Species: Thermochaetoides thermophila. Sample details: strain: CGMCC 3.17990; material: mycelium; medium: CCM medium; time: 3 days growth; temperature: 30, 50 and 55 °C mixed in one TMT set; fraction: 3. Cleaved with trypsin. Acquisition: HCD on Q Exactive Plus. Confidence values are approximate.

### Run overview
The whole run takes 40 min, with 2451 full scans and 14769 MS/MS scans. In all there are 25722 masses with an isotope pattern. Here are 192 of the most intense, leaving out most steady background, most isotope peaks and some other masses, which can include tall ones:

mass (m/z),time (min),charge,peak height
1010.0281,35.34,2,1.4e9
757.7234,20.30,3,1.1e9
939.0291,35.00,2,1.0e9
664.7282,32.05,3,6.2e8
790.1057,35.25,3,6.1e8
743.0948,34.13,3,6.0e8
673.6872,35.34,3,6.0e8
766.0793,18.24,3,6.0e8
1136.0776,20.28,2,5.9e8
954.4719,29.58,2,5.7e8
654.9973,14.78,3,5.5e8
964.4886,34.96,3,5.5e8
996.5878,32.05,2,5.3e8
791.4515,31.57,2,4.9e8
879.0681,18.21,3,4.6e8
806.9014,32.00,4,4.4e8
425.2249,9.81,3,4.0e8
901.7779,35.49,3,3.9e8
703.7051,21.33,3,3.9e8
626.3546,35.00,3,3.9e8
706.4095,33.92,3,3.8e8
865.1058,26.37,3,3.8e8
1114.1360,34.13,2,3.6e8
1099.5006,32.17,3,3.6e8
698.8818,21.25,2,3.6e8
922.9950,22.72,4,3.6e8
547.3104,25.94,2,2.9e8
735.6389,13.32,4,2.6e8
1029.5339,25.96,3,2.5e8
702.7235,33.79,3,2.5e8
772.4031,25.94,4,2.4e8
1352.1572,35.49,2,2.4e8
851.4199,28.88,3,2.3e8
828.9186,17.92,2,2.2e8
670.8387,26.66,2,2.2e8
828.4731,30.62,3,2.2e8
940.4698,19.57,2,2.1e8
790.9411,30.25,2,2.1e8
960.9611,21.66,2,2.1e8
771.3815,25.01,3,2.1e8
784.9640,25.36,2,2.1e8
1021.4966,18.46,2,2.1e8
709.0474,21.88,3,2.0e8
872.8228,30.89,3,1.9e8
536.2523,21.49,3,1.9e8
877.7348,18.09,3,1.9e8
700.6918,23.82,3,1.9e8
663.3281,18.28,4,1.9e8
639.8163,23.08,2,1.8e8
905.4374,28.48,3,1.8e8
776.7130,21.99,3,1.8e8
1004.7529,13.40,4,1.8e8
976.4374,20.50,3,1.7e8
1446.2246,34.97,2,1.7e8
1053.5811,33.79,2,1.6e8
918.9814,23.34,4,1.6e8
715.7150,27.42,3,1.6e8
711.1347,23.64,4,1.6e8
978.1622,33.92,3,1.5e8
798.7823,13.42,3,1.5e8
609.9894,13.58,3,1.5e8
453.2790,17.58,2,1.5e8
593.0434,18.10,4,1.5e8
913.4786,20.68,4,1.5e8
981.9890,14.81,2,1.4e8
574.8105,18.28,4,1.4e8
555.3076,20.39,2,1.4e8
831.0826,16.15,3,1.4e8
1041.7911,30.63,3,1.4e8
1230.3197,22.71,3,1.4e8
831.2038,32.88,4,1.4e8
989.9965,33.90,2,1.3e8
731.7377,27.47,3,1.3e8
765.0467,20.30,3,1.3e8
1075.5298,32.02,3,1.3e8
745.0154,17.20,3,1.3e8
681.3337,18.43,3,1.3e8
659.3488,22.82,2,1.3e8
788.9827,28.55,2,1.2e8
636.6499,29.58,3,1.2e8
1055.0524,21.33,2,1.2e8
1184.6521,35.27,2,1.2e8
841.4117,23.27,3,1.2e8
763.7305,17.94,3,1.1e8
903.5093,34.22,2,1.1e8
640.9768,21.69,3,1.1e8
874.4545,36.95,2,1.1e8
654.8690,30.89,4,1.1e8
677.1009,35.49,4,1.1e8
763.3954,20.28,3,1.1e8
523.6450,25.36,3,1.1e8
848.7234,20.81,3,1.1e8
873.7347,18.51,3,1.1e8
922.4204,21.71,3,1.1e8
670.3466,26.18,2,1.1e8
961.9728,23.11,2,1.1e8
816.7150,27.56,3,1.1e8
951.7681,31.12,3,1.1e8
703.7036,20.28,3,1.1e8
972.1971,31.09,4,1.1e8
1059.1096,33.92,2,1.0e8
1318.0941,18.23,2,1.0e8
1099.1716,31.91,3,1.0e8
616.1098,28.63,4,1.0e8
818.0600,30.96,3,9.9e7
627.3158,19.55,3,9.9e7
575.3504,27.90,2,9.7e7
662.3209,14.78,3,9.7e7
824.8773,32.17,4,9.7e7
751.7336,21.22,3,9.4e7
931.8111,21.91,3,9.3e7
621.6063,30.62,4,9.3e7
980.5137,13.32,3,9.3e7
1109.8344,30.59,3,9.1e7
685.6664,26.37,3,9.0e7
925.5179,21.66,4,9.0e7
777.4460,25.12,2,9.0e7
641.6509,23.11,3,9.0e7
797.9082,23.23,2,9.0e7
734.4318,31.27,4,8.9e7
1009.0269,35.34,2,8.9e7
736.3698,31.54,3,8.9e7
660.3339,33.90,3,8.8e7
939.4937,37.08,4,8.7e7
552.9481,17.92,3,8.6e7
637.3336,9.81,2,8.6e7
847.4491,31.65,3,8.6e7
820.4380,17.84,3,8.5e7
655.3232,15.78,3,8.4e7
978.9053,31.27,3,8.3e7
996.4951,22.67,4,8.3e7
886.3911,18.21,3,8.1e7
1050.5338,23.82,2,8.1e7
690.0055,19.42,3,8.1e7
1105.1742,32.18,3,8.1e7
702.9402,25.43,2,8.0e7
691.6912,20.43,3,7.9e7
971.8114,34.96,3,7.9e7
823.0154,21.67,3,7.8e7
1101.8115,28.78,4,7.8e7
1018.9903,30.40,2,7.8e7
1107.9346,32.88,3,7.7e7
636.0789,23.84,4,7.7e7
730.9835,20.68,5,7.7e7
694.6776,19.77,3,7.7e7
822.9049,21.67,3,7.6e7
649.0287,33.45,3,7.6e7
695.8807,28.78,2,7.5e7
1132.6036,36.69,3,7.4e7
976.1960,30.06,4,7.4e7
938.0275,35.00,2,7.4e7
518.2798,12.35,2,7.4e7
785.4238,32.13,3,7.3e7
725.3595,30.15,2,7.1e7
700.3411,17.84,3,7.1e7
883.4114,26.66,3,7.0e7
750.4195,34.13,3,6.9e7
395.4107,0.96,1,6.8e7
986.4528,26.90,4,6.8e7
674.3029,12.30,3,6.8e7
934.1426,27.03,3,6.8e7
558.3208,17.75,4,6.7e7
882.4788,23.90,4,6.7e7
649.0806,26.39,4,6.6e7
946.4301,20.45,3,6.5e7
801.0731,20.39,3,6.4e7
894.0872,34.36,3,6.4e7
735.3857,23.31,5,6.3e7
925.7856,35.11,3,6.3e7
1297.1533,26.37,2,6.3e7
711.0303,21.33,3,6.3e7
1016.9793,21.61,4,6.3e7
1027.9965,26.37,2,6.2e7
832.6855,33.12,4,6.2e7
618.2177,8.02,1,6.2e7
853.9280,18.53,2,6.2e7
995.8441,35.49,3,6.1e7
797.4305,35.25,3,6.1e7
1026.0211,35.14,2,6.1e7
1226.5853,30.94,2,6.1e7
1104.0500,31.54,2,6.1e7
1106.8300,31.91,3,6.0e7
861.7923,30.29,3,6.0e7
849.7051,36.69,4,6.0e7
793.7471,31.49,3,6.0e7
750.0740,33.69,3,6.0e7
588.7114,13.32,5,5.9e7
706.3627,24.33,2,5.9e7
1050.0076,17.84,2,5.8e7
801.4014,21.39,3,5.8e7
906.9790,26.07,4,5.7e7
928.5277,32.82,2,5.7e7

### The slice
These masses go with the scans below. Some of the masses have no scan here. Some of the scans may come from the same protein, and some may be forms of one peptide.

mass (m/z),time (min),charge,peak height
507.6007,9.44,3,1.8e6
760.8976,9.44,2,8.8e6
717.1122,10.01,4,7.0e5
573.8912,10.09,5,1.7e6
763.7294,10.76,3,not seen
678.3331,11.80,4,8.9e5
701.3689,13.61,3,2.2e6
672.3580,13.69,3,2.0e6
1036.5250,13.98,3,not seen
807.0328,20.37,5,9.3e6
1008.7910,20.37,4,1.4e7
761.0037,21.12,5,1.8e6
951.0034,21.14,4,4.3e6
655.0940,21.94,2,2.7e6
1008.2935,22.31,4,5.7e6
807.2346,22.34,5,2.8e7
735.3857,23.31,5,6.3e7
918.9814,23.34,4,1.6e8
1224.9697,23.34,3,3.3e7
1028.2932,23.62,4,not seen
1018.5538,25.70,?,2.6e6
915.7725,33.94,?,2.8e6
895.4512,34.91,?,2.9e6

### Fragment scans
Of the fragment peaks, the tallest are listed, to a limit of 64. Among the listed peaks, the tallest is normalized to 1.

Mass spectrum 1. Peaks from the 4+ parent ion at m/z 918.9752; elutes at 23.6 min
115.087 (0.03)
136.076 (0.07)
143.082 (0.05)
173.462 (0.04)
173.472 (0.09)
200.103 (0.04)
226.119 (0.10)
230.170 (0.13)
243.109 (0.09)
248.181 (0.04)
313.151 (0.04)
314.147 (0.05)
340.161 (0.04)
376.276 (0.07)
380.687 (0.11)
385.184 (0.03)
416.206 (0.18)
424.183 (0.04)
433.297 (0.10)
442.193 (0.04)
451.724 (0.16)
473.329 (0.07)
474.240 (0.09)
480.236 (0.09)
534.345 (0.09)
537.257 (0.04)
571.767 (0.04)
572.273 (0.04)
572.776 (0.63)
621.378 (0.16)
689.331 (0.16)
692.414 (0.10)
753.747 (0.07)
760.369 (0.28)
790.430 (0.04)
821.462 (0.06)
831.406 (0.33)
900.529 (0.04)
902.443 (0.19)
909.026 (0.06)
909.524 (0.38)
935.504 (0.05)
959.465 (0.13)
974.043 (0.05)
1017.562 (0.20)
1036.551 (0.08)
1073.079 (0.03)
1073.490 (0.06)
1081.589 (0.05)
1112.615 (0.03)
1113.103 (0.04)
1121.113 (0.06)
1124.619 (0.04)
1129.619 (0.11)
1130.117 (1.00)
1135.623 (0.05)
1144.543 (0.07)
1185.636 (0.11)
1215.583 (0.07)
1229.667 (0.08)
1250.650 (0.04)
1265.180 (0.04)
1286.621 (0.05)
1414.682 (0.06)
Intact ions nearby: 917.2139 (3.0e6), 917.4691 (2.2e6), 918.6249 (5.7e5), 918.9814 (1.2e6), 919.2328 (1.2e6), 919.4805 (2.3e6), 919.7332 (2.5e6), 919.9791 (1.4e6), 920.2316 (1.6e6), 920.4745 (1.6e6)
Putative IDs:
1. (+229.16)-EDSGAAAAGNAAAQPQSEPLK(+229.16)DVTNEASTGK(+229.16), probability 99%
From: RRM domain-containing protein (CTHT_0034440, G0S6C7, Chaetomium thermophilum)
Ions assigned: 115.087 internal AA-CO; 143.082 internal AA; 200.103 internal AQ; 226.119 internal QP; 230.170 whole tag; 243.109 internal AGN; 313.151 internal PQS; 314.147 internal AAGN; 376.276 y1; 433.297 y2; 442.193 internal PQSE; 474.240 b2; 534.345 y3; 621.378 y4; 689.331 b5; 692.414 y5; 753.747 y17 3+; 760.369 b6; 821.462 y6; 831.406 b7; 902.443 b8; 909.524 y13 2+; 935.504 y7; 959.465 b9; 974.043 y14 2+; 1017.562 y15 2+; 1036.551 y8; 1073.079 y16-NH3 2+; 1081.589 y16 2+; 1121.113 y17-H2O 2+; 1130.117 y17 2+; 1135.623 y9; 1144.543 b11; 1185.636 y18-NH3 2+; 1215.583 b12; 1229.667 y19 2+; 1250.650 y10; 1265.180 y20 2+; 1286.621 b13; 1414.682 b14

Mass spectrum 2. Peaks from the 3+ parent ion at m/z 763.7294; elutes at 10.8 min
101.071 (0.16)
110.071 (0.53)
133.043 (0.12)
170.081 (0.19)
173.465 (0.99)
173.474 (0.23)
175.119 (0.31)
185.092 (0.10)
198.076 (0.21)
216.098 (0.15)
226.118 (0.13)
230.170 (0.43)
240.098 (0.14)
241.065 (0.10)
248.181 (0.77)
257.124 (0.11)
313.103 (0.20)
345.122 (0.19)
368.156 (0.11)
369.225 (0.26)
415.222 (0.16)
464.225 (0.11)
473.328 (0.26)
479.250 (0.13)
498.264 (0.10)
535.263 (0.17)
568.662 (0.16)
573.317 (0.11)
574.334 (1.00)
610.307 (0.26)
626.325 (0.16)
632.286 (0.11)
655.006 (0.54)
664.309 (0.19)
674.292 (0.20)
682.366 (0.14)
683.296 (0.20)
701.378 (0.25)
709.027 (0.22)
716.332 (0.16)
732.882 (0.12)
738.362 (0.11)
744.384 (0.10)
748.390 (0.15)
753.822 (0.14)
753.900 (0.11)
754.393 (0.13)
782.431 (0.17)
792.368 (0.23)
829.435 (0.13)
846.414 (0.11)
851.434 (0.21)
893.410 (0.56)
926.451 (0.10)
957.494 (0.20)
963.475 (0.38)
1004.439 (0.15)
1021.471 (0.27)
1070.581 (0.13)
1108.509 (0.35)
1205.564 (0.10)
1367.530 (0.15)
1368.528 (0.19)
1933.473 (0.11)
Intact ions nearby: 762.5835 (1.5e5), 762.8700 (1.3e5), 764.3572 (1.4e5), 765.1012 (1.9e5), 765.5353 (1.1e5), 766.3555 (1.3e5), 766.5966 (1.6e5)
Putative IDs:
1. (+229.16)-SQQQQQLQQPQQPSHNR, probability 99%
From: Uncharacterized protein (CTHT_0032320, G0S558, Chaetomium thermophilum)
Ions assigned: 101.071 immonium Q; 110.071 immonium H; 175.119 y1; 230.170 whole tag; 573.317 b3; 610.307 y5; 701.378 b4; 738.362 y6; 829.435 b5; 957.494 b6; 963.475 y8; 1070.581 b7

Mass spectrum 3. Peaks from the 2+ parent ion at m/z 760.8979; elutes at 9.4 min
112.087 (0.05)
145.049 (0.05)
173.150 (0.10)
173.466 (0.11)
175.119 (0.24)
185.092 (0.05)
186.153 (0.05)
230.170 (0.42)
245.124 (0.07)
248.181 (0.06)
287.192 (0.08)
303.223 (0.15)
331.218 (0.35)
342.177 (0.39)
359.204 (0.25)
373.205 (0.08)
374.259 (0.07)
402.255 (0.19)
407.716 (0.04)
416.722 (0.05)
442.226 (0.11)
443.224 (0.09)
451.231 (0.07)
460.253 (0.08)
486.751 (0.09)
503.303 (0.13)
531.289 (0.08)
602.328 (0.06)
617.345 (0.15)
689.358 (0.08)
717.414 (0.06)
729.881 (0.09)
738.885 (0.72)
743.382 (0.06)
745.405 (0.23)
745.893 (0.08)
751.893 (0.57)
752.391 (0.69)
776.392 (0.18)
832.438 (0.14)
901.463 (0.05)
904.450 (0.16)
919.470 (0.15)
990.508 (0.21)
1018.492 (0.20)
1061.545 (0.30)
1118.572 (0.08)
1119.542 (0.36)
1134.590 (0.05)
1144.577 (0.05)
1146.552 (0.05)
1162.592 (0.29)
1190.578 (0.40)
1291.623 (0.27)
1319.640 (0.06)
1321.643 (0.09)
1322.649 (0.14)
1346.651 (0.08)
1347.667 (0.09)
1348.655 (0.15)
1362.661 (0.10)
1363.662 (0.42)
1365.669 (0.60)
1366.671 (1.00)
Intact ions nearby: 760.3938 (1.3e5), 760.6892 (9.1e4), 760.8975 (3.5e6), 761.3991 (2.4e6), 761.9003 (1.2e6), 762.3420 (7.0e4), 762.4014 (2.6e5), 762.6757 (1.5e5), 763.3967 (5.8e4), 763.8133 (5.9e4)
Putative IDs:
1. (+229.16)-TATNQSSAATPSR, probability 99%
From: non-specific serine/threonine protein kinase (CTHT_0023350, G0S4S4, Chaetomium thermophilum)
Ions assigned: 112.087 immonium R-NH3; 175.119 y1; 185.092 internal PS; 230.170 whole tag; 245.124 y2-NH3; 303.223 a1; 331.218 b1; 342.177 y3-NH3; 359.204 y3; 374.259 a2; 402.255 b2; 443.224 y4-NH3; 460.253 y4; 503.303 b3; 531.289 y5; 602.328 y6; 617.345 b4; 689.358 y7; 717.414 a5; 745.405 b5; 751.893 precursor-H2O 2+; 752.391 precursor-NH3 2+; 776.392 y8; 832.438 b6; 901.463 b7-H2O; 904.450 y9; 919.470 b7; 990.508 b8; 1018.492 y10; 1061.545 b9; 1119.542 y11; 1134.590 a10; 1144.577 b10-H2O; 1162.592 b10; 1190.578 y12

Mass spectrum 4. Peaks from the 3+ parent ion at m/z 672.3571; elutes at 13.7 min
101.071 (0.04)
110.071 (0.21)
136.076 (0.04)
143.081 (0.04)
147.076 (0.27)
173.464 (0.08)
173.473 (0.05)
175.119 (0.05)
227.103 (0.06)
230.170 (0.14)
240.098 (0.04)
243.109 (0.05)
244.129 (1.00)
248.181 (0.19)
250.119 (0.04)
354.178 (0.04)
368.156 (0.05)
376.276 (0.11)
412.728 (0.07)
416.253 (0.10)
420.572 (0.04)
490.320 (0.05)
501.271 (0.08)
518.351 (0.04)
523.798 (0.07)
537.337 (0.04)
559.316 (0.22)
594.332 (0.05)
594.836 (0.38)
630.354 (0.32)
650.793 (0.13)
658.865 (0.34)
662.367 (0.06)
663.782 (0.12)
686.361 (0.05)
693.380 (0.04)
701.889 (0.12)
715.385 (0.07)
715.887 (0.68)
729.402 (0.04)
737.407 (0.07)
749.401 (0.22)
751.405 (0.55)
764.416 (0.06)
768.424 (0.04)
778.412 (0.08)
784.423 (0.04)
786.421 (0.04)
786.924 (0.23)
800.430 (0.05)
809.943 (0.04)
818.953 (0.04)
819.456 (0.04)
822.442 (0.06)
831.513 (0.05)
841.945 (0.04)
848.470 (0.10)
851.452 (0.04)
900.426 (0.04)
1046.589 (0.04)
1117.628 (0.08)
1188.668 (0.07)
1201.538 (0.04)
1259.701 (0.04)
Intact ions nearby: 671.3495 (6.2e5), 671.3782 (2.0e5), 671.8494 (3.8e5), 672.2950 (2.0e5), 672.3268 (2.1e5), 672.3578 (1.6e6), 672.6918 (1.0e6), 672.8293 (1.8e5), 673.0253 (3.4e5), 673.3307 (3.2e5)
Putative IDs:
1. (+229.16)-K(+229.16)EDSGAAAAGNAAAQPQ, probability 99%
From: RRM domain-containing protein (CTHT_0034440, G0S6C7, Chaetomium thermophilum)
Ions assigned: 101.071 immonium Q; 143.081 internal AA; 147.076 y1; 227.103 y2-NH3; 230.170 whole tag; 243.109 internal AGN; 244.129 y2; 354.178 y3-H2O; 416.253 b3 2+; 523.798 b6 2+; 559.316 b7 2+; 594.836 b8 2+; 630.354 b9 2+; 658.865 b10 2+; 715.887 b11 2+; 751.405 b12 2+; 778.412 b13-NH3 2+; 786.924 b13 2+; 822.442 b14 2+; 1046.589 b6; 1117.628 b7; 1188.668 b8; 1259.701 b9

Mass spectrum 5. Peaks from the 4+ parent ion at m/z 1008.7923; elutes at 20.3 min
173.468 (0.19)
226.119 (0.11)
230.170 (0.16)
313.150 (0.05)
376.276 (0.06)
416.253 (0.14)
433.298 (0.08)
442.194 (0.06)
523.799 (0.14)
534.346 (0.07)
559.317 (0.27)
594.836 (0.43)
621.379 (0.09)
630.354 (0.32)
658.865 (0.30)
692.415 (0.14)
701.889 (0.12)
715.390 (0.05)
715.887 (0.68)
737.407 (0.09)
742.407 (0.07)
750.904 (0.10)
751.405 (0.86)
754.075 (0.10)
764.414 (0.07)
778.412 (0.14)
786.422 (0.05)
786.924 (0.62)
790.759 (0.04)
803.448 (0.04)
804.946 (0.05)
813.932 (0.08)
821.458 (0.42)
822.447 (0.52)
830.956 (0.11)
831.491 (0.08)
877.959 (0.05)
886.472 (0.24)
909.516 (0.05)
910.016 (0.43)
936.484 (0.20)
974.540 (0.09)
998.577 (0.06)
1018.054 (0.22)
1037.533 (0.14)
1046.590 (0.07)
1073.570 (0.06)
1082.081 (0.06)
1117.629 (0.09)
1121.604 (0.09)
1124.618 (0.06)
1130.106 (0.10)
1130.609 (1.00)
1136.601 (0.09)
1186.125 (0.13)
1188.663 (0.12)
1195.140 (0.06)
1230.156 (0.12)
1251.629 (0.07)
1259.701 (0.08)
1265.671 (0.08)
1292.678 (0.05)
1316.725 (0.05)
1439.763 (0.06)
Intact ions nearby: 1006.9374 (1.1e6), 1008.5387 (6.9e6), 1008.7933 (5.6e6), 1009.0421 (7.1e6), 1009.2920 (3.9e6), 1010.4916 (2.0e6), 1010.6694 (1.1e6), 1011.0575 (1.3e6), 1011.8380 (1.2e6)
Putative IDs:
1. (+229.16)-K(+229.16)EDSGAAAAGNAAAQPQSEPLK(+229.16)DVTN(+0.98)EASTGK(+229.16) with an M+1 precursor, probability 90%
From: RRM domain-containing protein (CTHT_0034440, G0S6C7, Chaetomium thermophilum)
Ions assigned: 226.119 internal QP; 230.170 whole tag; 313.150 internal PQS; 376.276 y1; 416.253 b3 2+; 433.298 y2; 442.194 internal PQSE; 523.799 b6 2+; 534.346 y3; 559.317 b7 2+; 594.836 b8 2+; 621.379 y4; 630.354 b9 2+; 658.865 b10 2+; 692.415 y5; 715.887 b11 2+; 742.407 b12-H2O 2+; 751.405 b12 2+; 754.075 y17 3+; 778.412 b13-NH3 2+; 786.924 b13 2+; 803.448 y6-H2O; 804.946 y11 2+; 813.932 b14-NH3 2+; 821.458 y6; 822.447 b14 2+; 831.491 b3; 877.959 b15-NH3 2+; 886.472 b15 2+; 910.016 y13 2+; 936.484 y7; 974.540 y14 2+; 1018.054 y15 2+; 1037.533 y8; 1046.590 b6; 1073.570 y16-NH3 2+; 1082.081 y16 2+; 1117.629 b7; 1121.604 y17-H2O 2+; 1130.609 y17 2+; 1136.601 y9; 1186.125 y18-NH3 2+; 1188.663 b8; 1230.156 y19 2+; 1251.629 y10; 1259.701 b9; 1265.671 y20 2+; 1292.678 y21-NH3 2+; 1316.725 b10; 1439.763 b23-NH3 2+

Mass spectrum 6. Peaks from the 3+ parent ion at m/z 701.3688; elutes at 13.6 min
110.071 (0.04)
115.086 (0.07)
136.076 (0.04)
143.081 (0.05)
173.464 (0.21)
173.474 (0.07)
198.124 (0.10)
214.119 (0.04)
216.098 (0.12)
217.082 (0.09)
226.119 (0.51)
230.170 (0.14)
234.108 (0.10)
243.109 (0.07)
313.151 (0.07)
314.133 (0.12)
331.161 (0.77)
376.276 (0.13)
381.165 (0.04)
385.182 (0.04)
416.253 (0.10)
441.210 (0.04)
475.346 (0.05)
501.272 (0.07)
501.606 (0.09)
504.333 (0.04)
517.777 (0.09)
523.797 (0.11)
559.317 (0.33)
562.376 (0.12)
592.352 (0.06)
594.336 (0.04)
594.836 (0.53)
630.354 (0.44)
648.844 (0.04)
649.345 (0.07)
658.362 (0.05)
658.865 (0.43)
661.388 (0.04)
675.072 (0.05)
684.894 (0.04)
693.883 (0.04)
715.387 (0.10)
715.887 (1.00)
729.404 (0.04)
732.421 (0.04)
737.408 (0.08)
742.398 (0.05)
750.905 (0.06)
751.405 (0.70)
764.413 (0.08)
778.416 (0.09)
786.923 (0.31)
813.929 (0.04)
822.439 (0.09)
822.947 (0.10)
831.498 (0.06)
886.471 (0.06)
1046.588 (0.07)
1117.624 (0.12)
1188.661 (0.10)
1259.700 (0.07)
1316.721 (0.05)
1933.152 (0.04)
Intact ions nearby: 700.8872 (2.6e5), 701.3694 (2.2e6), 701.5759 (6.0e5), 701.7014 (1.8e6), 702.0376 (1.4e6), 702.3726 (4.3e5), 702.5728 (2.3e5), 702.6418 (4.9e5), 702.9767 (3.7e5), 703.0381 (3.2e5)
Compared with scan 4, this peptide measures about 87.04 Da heavier. The peaks in common include scan 4's b8 2+, b9, b9 2+, b10 2+, b11 2+, b12 2+, b13 2+ and b14 2+. Shifted by that mass: that scan's y1 to 234.108 (y2 here), y2 to 331.161 (y3 here).
Putative IDs:
1. (+229.16)-K(+229.16)EDSGAAAAGNAAAQPQS, probability 99%
From: RRM domain-containing protein (CTHT_0034440, G0S6C7, Chaetomium thermophilum)
Ions assigned: 115.086 internal AA-CO; 143.081 internal AA; 198.124 internal QP-CO; 214.119 internal AAA; 216.098 y2-H2O; 217.082 y2-NH3; 226.119 internal QP; 230.170 whole tag; 234.108 y2; 243.109 internal AGN; 313.151 y3-H2O; 314.133 y3-NH3; 331.161 y3; 416.253 b3 2+; 441.210 y4-H2O; 523.797 b6 2+; 559.317 b7 2+; 594.836 b8 2+; 630.354 b9 2+; 658.865 b10 2+; 715.887 b11 2+; 742.398 b12-H2O 2+; 751.405 b12 2+; 778.416 b13-NH3 2+; 786.923 b13 2+; 813.929 b14-NH3 2+; 822.439 b14 2+; 822.947 b14 2+ isotope; 831.498 b3; 886.471 b15 2+; 1046.588 b6; 1117.624 b7; 1188.661 b8; 1259.700 b9; 1316.721 b10

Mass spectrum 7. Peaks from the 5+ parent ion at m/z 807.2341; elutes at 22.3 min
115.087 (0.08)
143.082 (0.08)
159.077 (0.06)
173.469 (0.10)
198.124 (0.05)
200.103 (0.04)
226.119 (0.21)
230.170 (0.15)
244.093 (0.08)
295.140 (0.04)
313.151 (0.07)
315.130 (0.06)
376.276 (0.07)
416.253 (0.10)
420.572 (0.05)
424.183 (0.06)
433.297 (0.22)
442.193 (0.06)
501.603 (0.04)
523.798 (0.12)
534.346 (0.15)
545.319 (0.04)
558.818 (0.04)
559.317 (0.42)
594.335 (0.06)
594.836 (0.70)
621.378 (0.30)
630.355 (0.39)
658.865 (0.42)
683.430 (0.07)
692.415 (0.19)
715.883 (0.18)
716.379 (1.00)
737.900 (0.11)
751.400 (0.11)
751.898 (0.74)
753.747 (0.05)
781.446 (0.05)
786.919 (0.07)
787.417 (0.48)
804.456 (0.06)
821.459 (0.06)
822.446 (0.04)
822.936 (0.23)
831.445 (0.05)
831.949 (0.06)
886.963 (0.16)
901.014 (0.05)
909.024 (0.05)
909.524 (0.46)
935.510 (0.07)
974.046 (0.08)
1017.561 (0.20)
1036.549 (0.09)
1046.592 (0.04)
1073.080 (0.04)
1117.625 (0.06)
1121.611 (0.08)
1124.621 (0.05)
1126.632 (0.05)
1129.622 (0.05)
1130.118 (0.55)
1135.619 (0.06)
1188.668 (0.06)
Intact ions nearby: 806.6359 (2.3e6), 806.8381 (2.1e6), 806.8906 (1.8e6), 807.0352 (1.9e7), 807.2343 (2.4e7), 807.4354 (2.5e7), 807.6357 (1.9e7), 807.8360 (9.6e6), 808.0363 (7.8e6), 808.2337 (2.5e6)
Putative IDs:
1. (+229.16)-K(+229.16)EDSGAAAAGN(+0.98)AAAQPQSEPLK(+229.16)DVTNEASTGK(+229.16) with an M+1 precursor, probability 90%
From: RRM domain-containing protein (CTHT_0034440, G0S6C7, Chaetomium thermophilum)
Ions assigned: 115.087 internal AA-CO; 143.082 internal AA; 159.077 internal AS; 198.124 internal QP-CO; 200.103 internal AQ; 226.119 internal QP; 230.170 whole tag; 244.093 internal NE; 295.140 internal PQS-H2O; 313.151 internal PQS; 315.130 internal NEA; 376.276 y1; 416.253 b3 2+; 433.297 y2; 442.193 internal PQSE; 523.798 b6 2+; 534.346 y3; 559.317 b7 2+; 594.836 b8 2+; 621.378 y4; 630.355 b9 2+; 658.865 b10 2+; 683.430 internal PLK(+229.16)D; 692.415 y5; 716.379 b11 2+; 751.898 b12 2+; 753.747 y17 3+; 787.417 b13 2+; 804.456 y11 2+; 821.459 y6; 822.936 b14 2+; 886.963 b15 2+; 901.014 y13-NH3 2+; 909.524 y13 2+; 974.046 y14 2+; 1017.561 y15 2+; 1036.549 y8; 1046.592 b6; 1073.080 y16-NH3 2+; 1117.625 b7; 1121.611 y17-NH3 2+; 1130.118 y17 2+; 1135.619 y9; 1188.668 b8

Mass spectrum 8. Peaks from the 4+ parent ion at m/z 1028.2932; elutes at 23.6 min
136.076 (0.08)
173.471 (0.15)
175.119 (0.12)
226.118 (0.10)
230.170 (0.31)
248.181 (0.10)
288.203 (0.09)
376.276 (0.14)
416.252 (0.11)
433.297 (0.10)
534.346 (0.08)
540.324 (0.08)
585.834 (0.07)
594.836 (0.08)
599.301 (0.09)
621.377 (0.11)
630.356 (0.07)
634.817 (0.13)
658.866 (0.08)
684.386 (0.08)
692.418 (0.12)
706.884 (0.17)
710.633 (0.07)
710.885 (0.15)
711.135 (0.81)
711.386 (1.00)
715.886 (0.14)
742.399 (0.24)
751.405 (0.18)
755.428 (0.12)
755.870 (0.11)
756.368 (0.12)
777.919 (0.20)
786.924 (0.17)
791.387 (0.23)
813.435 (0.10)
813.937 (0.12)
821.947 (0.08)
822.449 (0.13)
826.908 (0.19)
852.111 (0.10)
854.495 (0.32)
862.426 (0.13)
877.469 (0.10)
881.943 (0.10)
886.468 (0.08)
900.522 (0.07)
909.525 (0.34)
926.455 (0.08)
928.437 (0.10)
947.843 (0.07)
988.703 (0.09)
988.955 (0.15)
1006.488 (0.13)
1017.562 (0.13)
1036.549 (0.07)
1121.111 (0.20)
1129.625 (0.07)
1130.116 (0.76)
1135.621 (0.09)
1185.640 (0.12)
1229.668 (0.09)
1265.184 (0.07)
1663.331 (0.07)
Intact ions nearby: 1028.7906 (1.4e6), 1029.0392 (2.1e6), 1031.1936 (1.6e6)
Against scan 1, the neutral mass is about 437.27 Da heavier. Recurring here: that scan's y5, y8, y9, y13 2+, y15 2+, y17 2+, y19 2+ and y20 2+.
Putative IDs:
1. (+229.16)-K(+229.16)EDS(+79.97)GAAAAGNAAAQPQSEPLK(+229.16)DVTNEASTGK(+229.16), probability 95%
From: RRM domain-containing protein (CTHT_0034440, G0S6C7, Chaetomium thermophilum)
Ions assigned: 226.118 internal QP; 230.170 whole tag; 376.276 y1; 416.252 b3 2+; 433.297 y2; 534.346 y3; 585.834 b8-H3PO4 2+; 599.301 b7 2+; 621.377 y4; 634.817 b8 2+; 692.418 y5; 706.884 b11-H3PO4 2+; 742.399 b12-H3PO4 2+; 755.870 b11 2+; 756.368 b11 2+ isotope; 777.919 b13-H3PO4 2+; 791.387 b12 2+; 813.435 b14-H3PO4 2+; 813.937 b14-H3PO4 2+ isotope; 826.908 b13 2+; 862.426 b14 2+; 877.469 b15-H3PO4 2+; 900.522 b4-H3PO4; 909.525 y13 2+; 926.455 b15 2+; 1017.562 y15 2+; 1036.549 y8; 1121.111 y17-H2O 2+; 1130.116 y17 2+; 1135.621 y9; 1185.640 y18-NH3 2+; 1229.668 y19 2+; 1265.184 y20 2+

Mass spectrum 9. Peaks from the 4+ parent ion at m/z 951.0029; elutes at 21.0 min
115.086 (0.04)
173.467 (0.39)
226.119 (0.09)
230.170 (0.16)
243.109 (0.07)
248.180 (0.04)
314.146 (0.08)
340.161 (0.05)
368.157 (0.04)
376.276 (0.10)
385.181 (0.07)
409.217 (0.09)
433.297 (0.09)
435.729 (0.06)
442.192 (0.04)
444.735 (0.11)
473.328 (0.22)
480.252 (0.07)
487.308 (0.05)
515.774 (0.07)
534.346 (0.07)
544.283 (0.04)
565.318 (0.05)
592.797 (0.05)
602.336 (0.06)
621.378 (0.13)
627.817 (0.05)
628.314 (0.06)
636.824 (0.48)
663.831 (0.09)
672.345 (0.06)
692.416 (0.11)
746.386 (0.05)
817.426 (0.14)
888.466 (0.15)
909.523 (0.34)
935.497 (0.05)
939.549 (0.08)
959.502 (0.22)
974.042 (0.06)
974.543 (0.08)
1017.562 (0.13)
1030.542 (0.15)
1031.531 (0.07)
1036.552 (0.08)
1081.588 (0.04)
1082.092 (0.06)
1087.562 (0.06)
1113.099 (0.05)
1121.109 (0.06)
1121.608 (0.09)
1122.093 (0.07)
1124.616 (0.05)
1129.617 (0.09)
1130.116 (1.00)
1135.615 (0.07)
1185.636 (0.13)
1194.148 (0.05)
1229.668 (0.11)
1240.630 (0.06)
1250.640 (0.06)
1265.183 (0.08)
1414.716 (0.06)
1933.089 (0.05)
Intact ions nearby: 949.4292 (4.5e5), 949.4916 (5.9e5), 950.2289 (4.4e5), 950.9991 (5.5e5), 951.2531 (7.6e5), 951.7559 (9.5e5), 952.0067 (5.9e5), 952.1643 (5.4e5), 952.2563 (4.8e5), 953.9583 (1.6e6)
Relative to scan 1, this peptide measures about 128.11 Da heavier. Shared peaks include scan 1's y10, y13 2+, y14 2+, y15 2+, y16 2+, y17 2+, y19 2+ and y20 2+. Shifted by that mass: that scan's b5 to 817.426 (b6 here), b6 to 888.466 (b7 here), b7 to 959.502 (b8 here), b8 to 1030.542 (b9 here), b9 to 1087.562 (b10 here).
Putative IDs:
1. K(+229.16)EDSGAAAAGNAAAQPQSEPLK(+229.16)DVTNEASTGK(+229.16), probability 99%
From: RRM domain-containing protein (CTHT_0034440, G0S6C7, Chaetomium thermophilum)
Ions assigned: 226.119 internal QP; 230.170 whole tag; 243.109 internal AGN; 314.146 internal AAGN; 376.276 y1; 409.217 b6 2+; 433.297 y2; 435.729 b7-H2O 2+; 442.192 internal PQSE; 444.735 b7 2+; 480.252 b8 2+; 487.308 b2; 515.774 b9 2+; 534.346 y3; 544.283 b10 2+; 592.797 b11-NH3 2+; 602.336 b3; 621.378 y4; 627.817 b12-H2O 2+; 628.314 b12-NH3 2+; 636.824 b12 2+; 663.831 b13-NH3 2+; 672.345 b13 2+; 692.416 y5; 746.386 b5; 817.426 b6; 888.466 b7; 909.523 y13 2+; 935.497 y7; 959.502 b8; 974.042 y14 2+; 974.543 y14 2+ isotope; 1017.562 y15 2+; 1030.542 b9; 1036.552 y8; 1081.588 y16 2+; 1082.092 y16 2+ isotope; 1087.562 b10; 1121.109 y17-H2O 2+; 1121.608 y17-NH3 2+; 1130.116 y17 2+; 1135.615 y9; 1185.636 y18-NH3 2+; 1194.148 y18 2+; 1229.668 y19 2+; 1250.640 y10; 1265.183 y20 2+; 1414.716 b14

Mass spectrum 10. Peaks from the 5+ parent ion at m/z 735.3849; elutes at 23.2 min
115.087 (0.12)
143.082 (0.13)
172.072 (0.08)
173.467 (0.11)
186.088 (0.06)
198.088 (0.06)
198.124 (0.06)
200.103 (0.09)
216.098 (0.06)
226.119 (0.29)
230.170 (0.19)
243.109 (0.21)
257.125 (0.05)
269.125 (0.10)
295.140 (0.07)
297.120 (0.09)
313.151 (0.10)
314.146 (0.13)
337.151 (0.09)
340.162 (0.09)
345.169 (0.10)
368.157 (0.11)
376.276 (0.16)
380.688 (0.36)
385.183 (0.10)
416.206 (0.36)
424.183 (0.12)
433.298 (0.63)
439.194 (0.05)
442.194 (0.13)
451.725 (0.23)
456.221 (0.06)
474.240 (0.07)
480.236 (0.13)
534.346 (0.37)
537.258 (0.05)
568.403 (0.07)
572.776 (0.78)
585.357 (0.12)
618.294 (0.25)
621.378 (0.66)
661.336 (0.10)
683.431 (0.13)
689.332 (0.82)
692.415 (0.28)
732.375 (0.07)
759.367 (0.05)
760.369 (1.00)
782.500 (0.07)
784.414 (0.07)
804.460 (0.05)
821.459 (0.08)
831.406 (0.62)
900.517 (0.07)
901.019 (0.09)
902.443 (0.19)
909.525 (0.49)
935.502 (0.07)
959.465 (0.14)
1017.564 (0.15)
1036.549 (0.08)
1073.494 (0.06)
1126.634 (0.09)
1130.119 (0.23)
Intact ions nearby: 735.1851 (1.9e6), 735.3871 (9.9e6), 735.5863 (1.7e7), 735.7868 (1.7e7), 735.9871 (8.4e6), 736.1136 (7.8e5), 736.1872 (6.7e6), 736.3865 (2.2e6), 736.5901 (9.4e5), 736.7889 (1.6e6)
The same neutral mass as scan 1, in a different charge state and at about the same time. Shared peaks include scan 1's y4, y5, y6, y7, y8, y13 2+, y15 2+ and y17 2+.
Putative IDs:
1. (+229.16)-EDSGAAAAGNAAAQPQSEPLK(+229.16)DVTNEASTGK(+229.16), probability 99%
From: RRM domain-containing protein (CTHT_0034440, G0S6C7, Chaetomium thermophilum)
Ions assigned: 115.087 internal AA-CO; 143.082 internal AA; 172.072 internal GN; 186.088 internal NA; 198.088 internal QS-H2O; 198.124 internal QP-CO; 200.103 internal AQ; 216.098 internal QS; 226.119 internal QP; 230.170 whole tag; 243.109 internal AGN; 257.125 internal NAA; 295.140 internal PQS-H2O; 313.151 internal PQS; 314.146 internal AAGN; 376.276 y1; 433.298 y2; 442.194 internal PQSE; 474.240 b2; 534.346 y3; 568.403 internal PLK(+229.16); 618.294 b4; 621.378 y4; 661.336 a5; 683.431 internal PLK(+229.16)D; 689.332 b5; 692.415 y5; 732.375 a6; 760.369 b6; 782.500 internal PLK(+229.16)DV; 804.460 y11 2+; 821.459 y6; 831.406 b7; 900.517 y13-H2O 2+; 901.019 y13-NH3 2+; 902.443 b8; 909.525 y13 2+; 935.502 y7; 959.465 b9; 1017.564 y15 2+; 1036.549 y8; 1130.119 y17 2+

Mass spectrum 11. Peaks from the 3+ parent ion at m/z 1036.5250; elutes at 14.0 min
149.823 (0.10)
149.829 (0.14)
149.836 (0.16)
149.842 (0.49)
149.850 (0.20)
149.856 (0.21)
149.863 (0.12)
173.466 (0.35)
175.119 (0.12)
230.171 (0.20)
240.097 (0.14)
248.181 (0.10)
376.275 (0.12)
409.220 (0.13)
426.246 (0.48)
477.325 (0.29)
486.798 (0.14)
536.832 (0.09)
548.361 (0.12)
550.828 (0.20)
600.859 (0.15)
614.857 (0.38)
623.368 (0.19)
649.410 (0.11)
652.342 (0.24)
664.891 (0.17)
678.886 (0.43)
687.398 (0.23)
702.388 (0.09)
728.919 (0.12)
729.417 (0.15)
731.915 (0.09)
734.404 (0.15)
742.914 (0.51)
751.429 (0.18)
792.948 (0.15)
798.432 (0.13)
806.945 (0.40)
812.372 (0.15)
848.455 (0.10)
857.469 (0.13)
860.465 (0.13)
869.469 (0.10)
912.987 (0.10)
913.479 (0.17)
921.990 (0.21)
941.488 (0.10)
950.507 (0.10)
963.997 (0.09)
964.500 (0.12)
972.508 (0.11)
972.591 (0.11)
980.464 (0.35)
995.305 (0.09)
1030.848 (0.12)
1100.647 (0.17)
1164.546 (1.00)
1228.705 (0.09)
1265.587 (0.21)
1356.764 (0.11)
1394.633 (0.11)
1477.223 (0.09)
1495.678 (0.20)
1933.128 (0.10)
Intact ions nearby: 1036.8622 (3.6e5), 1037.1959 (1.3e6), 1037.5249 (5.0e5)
Putative IDs:
1. (+229.16)-K(+229.16)EQQQQQQQTETPSPAC(+57.02)PEPGPR, probability 99%
From: C2H2-type domain-containing protein (CTHT_0034720, G0S6F3, Chaetomium thermophilum)
Ions assigned: 175.119 y1; 230.171 whole tag; 409.220 y4-NH3; 426.246 y4; 486.798 b4 2+; 550.828 b5 2+; 614.857 b6 2+; 652.342 y6; 678.886 b7 2+; 734.404 b8-NH3 2+; 742.914 b8 2+; 798.432 b9-NH3 2+; 806.945 b9 2+; 812.372 y7; 848.455 b10-H2O 2+; 857.469 b10 2+; 912.987 b11-H2O 2+; 913.479 b11-NH3 2+; 921.990 b11 2+; 963.997 b12-NH3 2+; 964.500 b12-NH3 2+ isotope; 972.508 b12 2+; 972.591 b4; 980.464 y9; 1030.848 precursor-NH3 3+; 1100.647 b5; 1164.546 y11; 1228.705 b6; 1265.587 y12; 1356.764 b7; 1394.633 y13; 1495.678 y14

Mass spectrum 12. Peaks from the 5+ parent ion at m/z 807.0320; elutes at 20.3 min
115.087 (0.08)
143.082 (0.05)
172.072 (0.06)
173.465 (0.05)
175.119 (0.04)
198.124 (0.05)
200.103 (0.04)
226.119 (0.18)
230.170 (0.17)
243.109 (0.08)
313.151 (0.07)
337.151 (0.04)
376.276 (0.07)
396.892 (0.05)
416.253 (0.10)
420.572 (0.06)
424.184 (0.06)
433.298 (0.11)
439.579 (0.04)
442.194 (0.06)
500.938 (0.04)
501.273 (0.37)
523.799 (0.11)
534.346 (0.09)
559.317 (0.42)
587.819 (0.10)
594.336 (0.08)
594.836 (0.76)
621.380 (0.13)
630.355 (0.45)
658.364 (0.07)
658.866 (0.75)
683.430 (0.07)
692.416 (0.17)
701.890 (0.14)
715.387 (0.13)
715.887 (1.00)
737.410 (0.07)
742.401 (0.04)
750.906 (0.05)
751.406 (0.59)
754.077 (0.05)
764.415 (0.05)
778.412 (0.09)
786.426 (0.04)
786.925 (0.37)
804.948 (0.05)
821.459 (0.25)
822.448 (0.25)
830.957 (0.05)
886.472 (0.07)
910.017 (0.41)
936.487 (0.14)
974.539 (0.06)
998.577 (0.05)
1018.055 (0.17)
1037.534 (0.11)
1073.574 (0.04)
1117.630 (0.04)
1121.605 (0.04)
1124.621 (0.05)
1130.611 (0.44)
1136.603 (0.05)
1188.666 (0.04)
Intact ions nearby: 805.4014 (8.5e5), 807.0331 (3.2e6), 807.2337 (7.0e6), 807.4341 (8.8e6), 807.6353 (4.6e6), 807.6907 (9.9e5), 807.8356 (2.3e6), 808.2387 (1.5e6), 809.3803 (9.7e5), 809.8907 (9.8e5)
Compared with scan 9, the neutral mass is about 230.14 Da heavier. Recurring here: scan 9's y1, y2, y3, y4 and y5.
Putative IDs:
1. (+229.16)-K(+229.16)EDSGAAAAGNAAAQPQSEPLK(+229.16)DVTN(+0.98)EASTGK(+229.16), probability 99%
From: RRM domain-containing protein (CTHT_0034440, G0S6C7, Chaetomium thermophilum)
Ions assigned: 115.087 internal AA-CO; 143.082 internal AA; 172.072 internal GN; 198.124 internal QP-CO; 200.103 internal AQ; 226.119 internal QP; 230.170 whole tag; 243.109 internal AGN; 313.151 internal PQS; 376.276 y1; 416.253 b3 2+; 433.298 y2; 442.194 internal PQSE; 523.799 b6 2+; 534.346 y3; 559.317 b7 2+; 594.836 b8 2+; 621.380 y4; 630.355 b9 2+; 658.866 b10 2+; 683.430 internal PLK(+229.16)D; 692.416 y5; 715.887 b11 2+; 742.401 b12-H2O 2+; 751.406 b12 2+; 754.077 y17 3+; 778.412 b13-NH3 2+; 786.925 b13 2+; 804.948 y11 2+; 821.459 y6; 822.448 b14 2+; 886.472 b15 2+; 910.017 y13 2+; 936.487 y7; 974.539 y14 2+; 1018.055 y15 2+; 1037.534 y8; 1073.574 y16-NH3 2+; 1117.630 b7; 1121.605 y17-H2O 2+; 1130.611 y17 2+; 1136.603 y9; 1188.666 b8

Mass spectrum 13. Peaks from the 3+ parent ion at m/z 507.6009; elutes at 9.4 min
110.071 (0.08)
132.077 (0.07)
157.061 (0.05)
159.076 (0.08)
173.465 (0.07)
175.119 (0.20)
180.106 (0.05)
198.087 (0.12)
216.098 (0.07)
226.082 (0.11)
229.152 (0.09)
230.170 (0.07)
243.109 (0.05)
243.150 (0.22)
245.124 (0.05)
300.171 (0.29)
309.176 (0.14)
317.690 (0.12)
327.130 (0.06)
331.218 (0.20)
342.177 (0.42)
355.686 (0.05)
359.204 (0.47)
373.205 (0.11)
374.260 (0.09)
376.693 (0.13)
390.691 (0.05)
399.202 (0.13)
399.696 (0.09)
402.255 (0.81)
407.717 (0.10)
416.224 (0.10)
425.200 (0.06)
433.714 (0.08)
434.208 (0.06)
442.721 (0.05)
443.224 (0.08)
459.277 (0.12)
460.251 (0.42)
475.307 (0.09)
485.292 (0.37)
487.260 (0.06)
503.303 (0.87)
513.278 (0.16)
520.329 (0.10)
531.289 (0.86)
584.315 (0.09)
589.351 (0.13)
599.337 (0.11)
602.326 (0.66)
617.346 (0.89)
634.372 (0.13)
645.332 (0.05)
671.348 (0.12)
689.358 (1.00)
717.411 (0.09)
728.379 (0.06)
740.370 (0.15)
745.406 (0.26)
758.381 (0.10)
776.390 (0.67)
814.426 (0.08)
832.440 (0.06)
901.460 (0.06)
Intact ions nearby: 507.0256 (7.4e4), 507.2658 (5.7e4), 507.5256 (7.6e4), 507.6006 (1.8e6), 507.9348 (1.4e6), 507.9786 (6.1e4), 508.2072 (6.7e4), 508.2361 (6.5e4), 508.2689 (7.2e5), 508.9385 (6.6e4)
Same neutral mass as scan 3, at another charge and at about the same time. Shared peaks include scan 3's b6, y1, y3, y4, y5, y6, y7 and y8.
Putative IDs:
1. (+229.16)-TATNQSSAATPSR, probability 99%
From: non-specific serine/threonine protein kinase (CTHT_0023350, G0S4S4, Chaetomium thermophilum)
Ions assigned: 159.076 internal SA; 175.119 y1; 180.106 y3 2+; 198.087 internal TN-H2O; 216.098 internal TN; 230.170 whole tag; 243.109 internal NQ; 245.124 y2-NH3; 331.218 b1; 342.177 y3-NH3; 359.204 y3; 374.260 a2; 402.255 b2; 443.224 y4-NH3; 460.251 y4; 475.307 a3; 485.292 b3-H2O; 503.303 b3; 513.278 y5-H2O; 531.289 y5; 584.315 y6-H2O; 589.351 a4; 599.337 b4-H2O; 602.326 y6; 617.346 b4; 671.348 y7-H2O; 689.358 y7; 717.411 a5; 728.379 b5-NH3; 745.406 b5; 758.381 y8-H2O; 776.390 y8; 814.426 b6-H2O; 832.440 b6; 901.460 b7-H2O

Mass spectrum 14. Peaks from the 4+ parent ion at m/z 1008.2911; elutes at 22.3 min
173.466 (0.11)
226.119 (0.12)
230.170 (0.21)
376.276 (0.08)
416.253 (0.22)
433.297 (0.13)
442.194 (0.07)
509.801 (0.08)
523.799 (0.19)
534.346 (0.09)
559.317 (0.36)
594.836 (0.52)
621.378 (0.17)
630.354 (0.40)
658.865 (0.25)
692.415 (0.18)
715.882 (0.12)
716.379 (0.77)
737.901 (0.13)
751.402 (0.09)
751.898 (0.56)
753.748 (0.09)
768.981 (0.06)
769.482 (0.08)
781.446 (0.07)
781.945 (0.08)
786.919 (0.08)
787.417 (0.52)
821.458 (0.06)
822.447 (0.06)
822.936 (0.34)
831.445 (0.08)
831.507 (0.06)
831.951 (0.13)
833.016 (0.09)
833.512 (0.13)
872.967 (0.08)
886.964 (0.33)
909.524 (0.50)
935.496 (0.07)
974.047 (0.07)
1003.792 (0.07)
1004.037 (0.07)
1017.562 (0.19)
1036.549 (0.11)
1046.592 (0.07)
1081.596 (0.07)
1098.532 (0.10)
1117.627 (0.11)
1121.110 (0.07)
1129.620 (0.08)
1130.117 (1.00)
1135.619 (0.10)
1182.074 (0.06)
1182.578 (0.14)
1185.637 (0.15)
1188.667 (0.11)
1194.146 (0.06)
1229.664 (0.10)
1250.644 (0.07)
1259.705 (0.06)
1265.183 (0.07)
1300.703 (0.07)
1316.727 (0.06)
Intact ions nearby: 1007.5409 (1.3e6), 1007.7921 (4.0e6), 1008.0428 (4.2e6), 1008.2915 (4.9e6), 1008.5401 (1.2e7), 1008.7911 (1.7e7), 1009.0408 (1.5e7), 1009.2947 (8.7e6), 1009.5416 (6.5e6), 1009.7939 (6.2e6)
Relative to scan 9, the neutral mass is about 229.15 Da heavier. Recurring here: scan 9's y13 2+, y14 2+, y15 2+, y16 2+, y17 2+, y18 2+, y19 2+ and y20 2+. Shifted by that mass, divided by the ion's charge: scan 9's b3 to 831.507, b6 to 1046.592, b6 2+ to 523.799, b7 to 1117.627, b7 2+ to 559.317.
Putative IDs:
1. (+229.16)-K(+229.16)EDSGAAAAGNAAAQPQSEPLK(+229.16)DVTNEASTGK(+229.16), probability 99%
From: RRM domain-containing protein (CTHT_0034440, G0S6C7, Chaetomium thermophilum)
Ions assigned: 226.119 internal QP; 230.170 whole tag; 376.276 y1; 416.253 b3 2+; 433.297 y2; 442.194 internal PQSE; 523.799 b6 2+; 534.346 y3; 559.317 b7 2+; 594.836 b8 2+; 621.378 y4; 630.354 b9 2+; 658.865 b10 2+; 692.415 y5; 715.882 b11 2+; 751.402 b12 2+; 753.748 y17 3+; 786.919 b13 2+; 821.458 y6; 822.447 b14 2+; 831.507 b3; 909.524 y13 2+; 935.496 y7; 974.047 y14 2+; 1003.792 precursor-H2O 4+; 1004.037 precursor-NH3 4+; 1017.562 y15 2+; 1036.549 y8; 1046.592 b6; 1081.596 y16 2+; 1117.627 b7; 1121.110 y17-H2O 2+; 1130.117 y17 2+; 1135.619 y9; 1185.637 y18-NH3 2+; 1188.667 b8; 1194.146 y18 2+; 1229.664 y19 2+; 1250.644 y10; 1259.705 b9; 1265.183 y20 2+; 1300.703 y21 2+; 1316.727 b10

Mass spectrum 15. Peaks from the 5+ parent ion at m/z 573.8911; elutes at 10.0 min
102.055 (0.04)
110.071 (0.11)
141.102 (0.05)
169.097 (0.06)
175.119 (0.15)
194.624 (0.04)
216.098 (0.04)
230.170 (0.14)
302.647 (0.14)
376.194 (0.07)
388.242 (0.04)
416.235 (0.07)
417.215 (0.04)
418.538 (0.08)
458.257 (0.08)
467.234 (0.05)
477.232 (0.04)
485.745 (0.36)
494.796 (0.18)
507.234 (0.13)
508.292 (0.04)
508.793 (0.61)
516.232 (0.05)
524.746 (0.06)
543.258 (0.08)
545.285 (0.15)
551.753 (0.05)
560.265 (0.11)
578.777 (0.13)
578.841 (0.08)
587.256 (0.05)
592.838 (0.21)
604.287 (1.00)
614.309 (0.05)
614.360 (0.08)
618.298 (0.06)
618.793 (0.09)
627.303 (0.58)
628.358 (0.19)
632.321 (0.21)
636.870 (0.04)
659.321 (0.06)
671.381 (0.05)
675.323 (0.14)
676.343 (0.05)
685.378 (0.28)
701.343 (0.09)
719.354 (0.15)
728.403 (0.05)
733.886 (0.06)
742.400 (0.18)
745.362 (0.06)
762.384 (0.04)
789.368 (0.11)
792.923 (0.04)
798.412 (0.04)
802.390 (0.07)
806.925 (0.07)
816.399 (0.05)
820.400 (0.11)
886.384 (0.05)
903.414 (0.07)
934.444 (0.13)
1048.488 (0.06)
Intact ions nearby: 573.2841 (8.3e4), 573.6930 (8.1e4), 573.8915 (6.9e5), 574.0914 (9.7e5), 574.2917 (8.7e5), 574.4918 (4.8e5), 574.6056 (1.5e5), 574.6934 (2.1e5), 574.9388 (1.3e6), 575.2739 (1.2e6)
Putative IDs:
1. (+229.16)-ADENK(+229.16)PAANNEPADHASASEGRR, probability 99%
From: RRM domain-containing protein (CTHT_0034440, G0S6C7, Chaetomium thermophilum)
Ions assigned: 102.055 immonium E; 110.071 immonium H; 141.102 internal PA-CO; 169.097 internal PA; 175.119 y1; 194.624 y3 2+; 230.170 whole tag; 388.242 y3; 416.235 b2; 417.215 y8 2+; 418.538 y12 3+; 477.232 y9-NH3 2+; 485.745 y9 2+; 508.793 b5 2+; 543.258 y10 2+; 578.777 y11 2+; 592.838 b7 2+; 618.298 y12-H2O 2+; 618.793 y12-NH3 2+; 627.303 y12 2+; 628.358 b8 2+; 659.321 b4; 685.378 b9 2+; 733.886 b10-NH3 2+; 742.400 b10 2+; 745.362 y7-NH3; 762.384 y7; 798.412 b11-NH3 2+; 806.925 b11 2+; 816.399 y8-NH3

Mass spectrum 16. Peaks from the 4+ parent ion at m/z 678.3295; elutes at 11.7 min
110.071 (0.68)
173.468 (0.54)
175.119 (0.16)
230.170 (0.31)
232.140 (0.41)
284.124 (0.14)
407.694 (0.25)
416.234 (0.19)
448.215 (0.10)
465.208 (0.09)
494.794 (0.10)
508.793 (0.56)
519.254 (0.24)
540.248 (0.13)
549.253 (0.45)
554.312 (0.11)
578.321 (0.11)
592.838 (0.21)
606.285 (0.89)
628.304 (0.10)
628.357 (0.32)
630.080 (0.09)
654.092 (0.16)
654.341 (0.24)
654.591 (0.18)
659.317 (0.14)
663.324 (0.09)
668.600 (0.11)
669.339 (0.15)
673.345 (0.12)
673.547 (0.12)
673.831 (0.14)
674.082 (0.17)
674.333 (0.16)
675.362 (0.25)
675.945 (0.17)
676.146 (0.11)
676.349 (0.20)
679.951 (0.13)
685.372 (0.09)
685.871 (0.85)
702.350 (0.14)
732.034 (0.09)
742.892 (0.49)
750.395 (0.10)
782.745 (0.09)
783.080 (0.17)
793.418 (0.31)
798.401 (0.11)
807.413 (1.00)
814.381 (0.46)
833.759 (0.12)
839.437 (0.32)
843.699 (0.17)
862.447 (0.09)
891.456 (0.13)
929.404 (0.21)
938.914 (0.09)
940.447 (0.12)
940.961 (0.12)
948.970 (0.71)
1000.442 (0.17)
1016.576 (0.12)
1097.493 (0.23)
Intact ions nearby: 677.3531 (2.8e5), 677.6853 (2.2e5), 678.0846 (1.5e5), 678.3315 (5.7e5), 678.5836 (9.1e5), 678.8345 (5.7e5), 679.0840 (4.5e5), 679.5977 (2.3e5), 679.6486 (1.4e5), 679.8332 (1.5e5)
Compared with scan 15, this peptide measures about 155.13 Da lighter. Recurring here: scan 15's b2, b4, b5 2+, b7 2+, b8 2+ and y1.
Putative IDs:
1. (+229.16)-ADENK(+229.16)PAAN(+0.98)NEPADHASASEGR, probability 75%
2. (+229.16)-ADENK(+229.16)PAANN(+0.98)EPADHASASEGR, probability 25%
The fragments leave the site open.
From: RRM domain-containing protein (CTHT_0034440, G0S6C7, Chaetomium thermophilum)
Ions assigned (first sequence): 110.071 immonium H; 175.119 y1; 230.170 whole tag; 232.140 y2; 284.124 internal PAD; 407.694 y8 2+; 416.234 b2; 448.215 y4; 465.208 y9 2+; 508.793 b5 2+; 519.254 y5; 540.248 y11-H2O 2+; 549.253 y11 2+; 592.838 b7 2+; 606.285 y6; 628.357 b8 2+; 659.317 b4; 673.831 precursor-H2O 4+; 674.082 precursor-NH3 4+; 674.333 precursor-NH3 4+ isotope; 685.871 b9 2+; 702.350 b16 3+; 742.892 b10 2+; 798.401 b11-H2O 2+; 807.413 b11 2+; 814.381 y8; 891.456 b13 2+; 929.404 y9; 948.970 b14 2+; 1000.442 y10; 1016.576 b5; 1097.493 y11

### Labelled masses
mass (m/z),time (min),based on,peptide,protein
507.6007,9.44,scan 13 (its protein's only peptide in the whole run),(+229.16)-TATNQSSAATPSR,non-specific serine/threonine protein kinase (G0S4S4) (rests on one peptide)
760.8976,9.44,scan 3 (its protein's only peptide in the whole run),(+229.16)-TATNQSSAATPSR,non-specific serine/threonine protein kinase (G0S4S4) (rests on one peptide)
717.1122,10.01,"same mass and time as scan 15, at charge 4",(+229.16)-ADENK(+229.16)PAANNEPADHASASEGRR,RRM domain-containing protein (G0S6C7)
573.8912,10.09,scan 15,(+229.16)-ADENK(+229.16)PAANNEPADHASASEGRR,RRM domain-containing protein (G0S6C7)
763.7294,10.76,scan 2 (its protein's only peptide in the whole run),(+229.16)-SQQQQQLQQPQQPSHNR,Uncharacterized protein (G0S558) (rests on one peptide)
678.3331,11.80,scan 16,(+229.16)-ADENK(+229.16)PAAN(+0.98)NEPADHASASEGR (site uncertain),RRM domain-containing protein (G0S6C7)
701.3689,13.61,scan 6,(+229.16)-K(+229.16)EDSGAAAAGNAAAQPQS,RRM domain-containing protein (G0S6C7)
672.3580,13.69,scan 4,(+229.16)-K(+229.16)EDSGAAAAGNAAAQPQ,RRM domain-containing protein (G0S6C7)
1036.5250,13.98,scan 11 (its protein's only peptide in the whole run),(+229.16)-K(+229.16)EQQQQQQQTETPSPAC(+57.02)PEPGPR,C2H2-type domain-containing protein (G0S6F3) (rests on one peptide)
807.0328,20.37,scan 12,(+229.16)-K(+229.16)EDSGAAAAGNAAAQPQSEPLK(+229.16)DVTN(+0.98)EASTGK(+229.16),RRM domain-containing protein (G0S6C7)
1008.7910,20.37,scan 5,(+229.16)-K(+229.16)EDSGAAAAGNAAAQPQSEPLK(+229.16)DVTN(+0.98)EASTGK(+229.16) with an M+1 precursor,RRM domain-containing protein (G0S6C7)
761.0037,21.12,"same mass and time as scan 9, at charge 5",K(+229.16)EDSGAAAAGNAAAQPQSEPLK(+229.16)DVTNEASTGK(+229.16),RRM domain-containing protein (G0S6C7)
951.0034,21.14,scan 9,K(+229.16)EDSGAAAAGNAAAQPQSEPLK(+229.16)DVTNEASTGK(+229.16),RRM domain-containing protein (G0S6C7)
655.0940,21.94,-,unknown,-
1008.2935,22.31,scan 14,(+229.16)-K(+229.16)EDSGAAAAGNAAAQPQSEPLK(+229.16)DVTNEASTGK(+229.16),RRM domain-containing protein (G0S6C7)
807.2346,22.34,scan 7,(+229.16)-K(+229.16)EDSGAAAAGN(+0.98)AAAQPQSEPLK(+229.16)DVTNEASTGK(+229.16) with an M+1 precursor,RRM domain-containing protein (G0S6C7)
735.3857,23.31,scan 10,(+229.16)-EDSGAAAAGNAAAQPQSEPLK(+229.16)DVTNEASTGK(+229.16),RRM domain-containing protein (G0S6C7)
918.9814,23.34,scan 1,(+229.16)-EDSGAAAAGNAAAQPQSEPLK(+229.16)DVTNEASTGK(+229.16),RRM domain-containing protein (G0S6C7)
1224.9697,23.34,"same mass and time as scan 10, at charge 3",(+229.16)-EDSGAAAAGNAAAQPQSEPLK(+229.16)DVTNEASTGK(+229.16),RRM domain-containing protein (G0S6C7)
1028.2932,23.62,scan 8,(+229.16)-K(+229.16)EDS(+79.97)GAAAAGNAAAQPQSEPLK(+229.16)DVTNEASTGK(+229.16),RRM domain-containing protein (G0S6C7)
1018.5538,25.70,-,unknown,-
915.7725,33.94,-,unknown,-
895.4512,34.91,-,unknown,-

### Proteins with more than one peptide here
- Scans 1, 4, 5, 6, 7, 8, 9, 10, 12, 14, 15 and 16: 6 peptides of RRM domain-containing protein (CTHT_0034440, G0S6C7, Chaetomium thermophilum). These scans cover residues 32-54 and 182-213 of its 369 residues.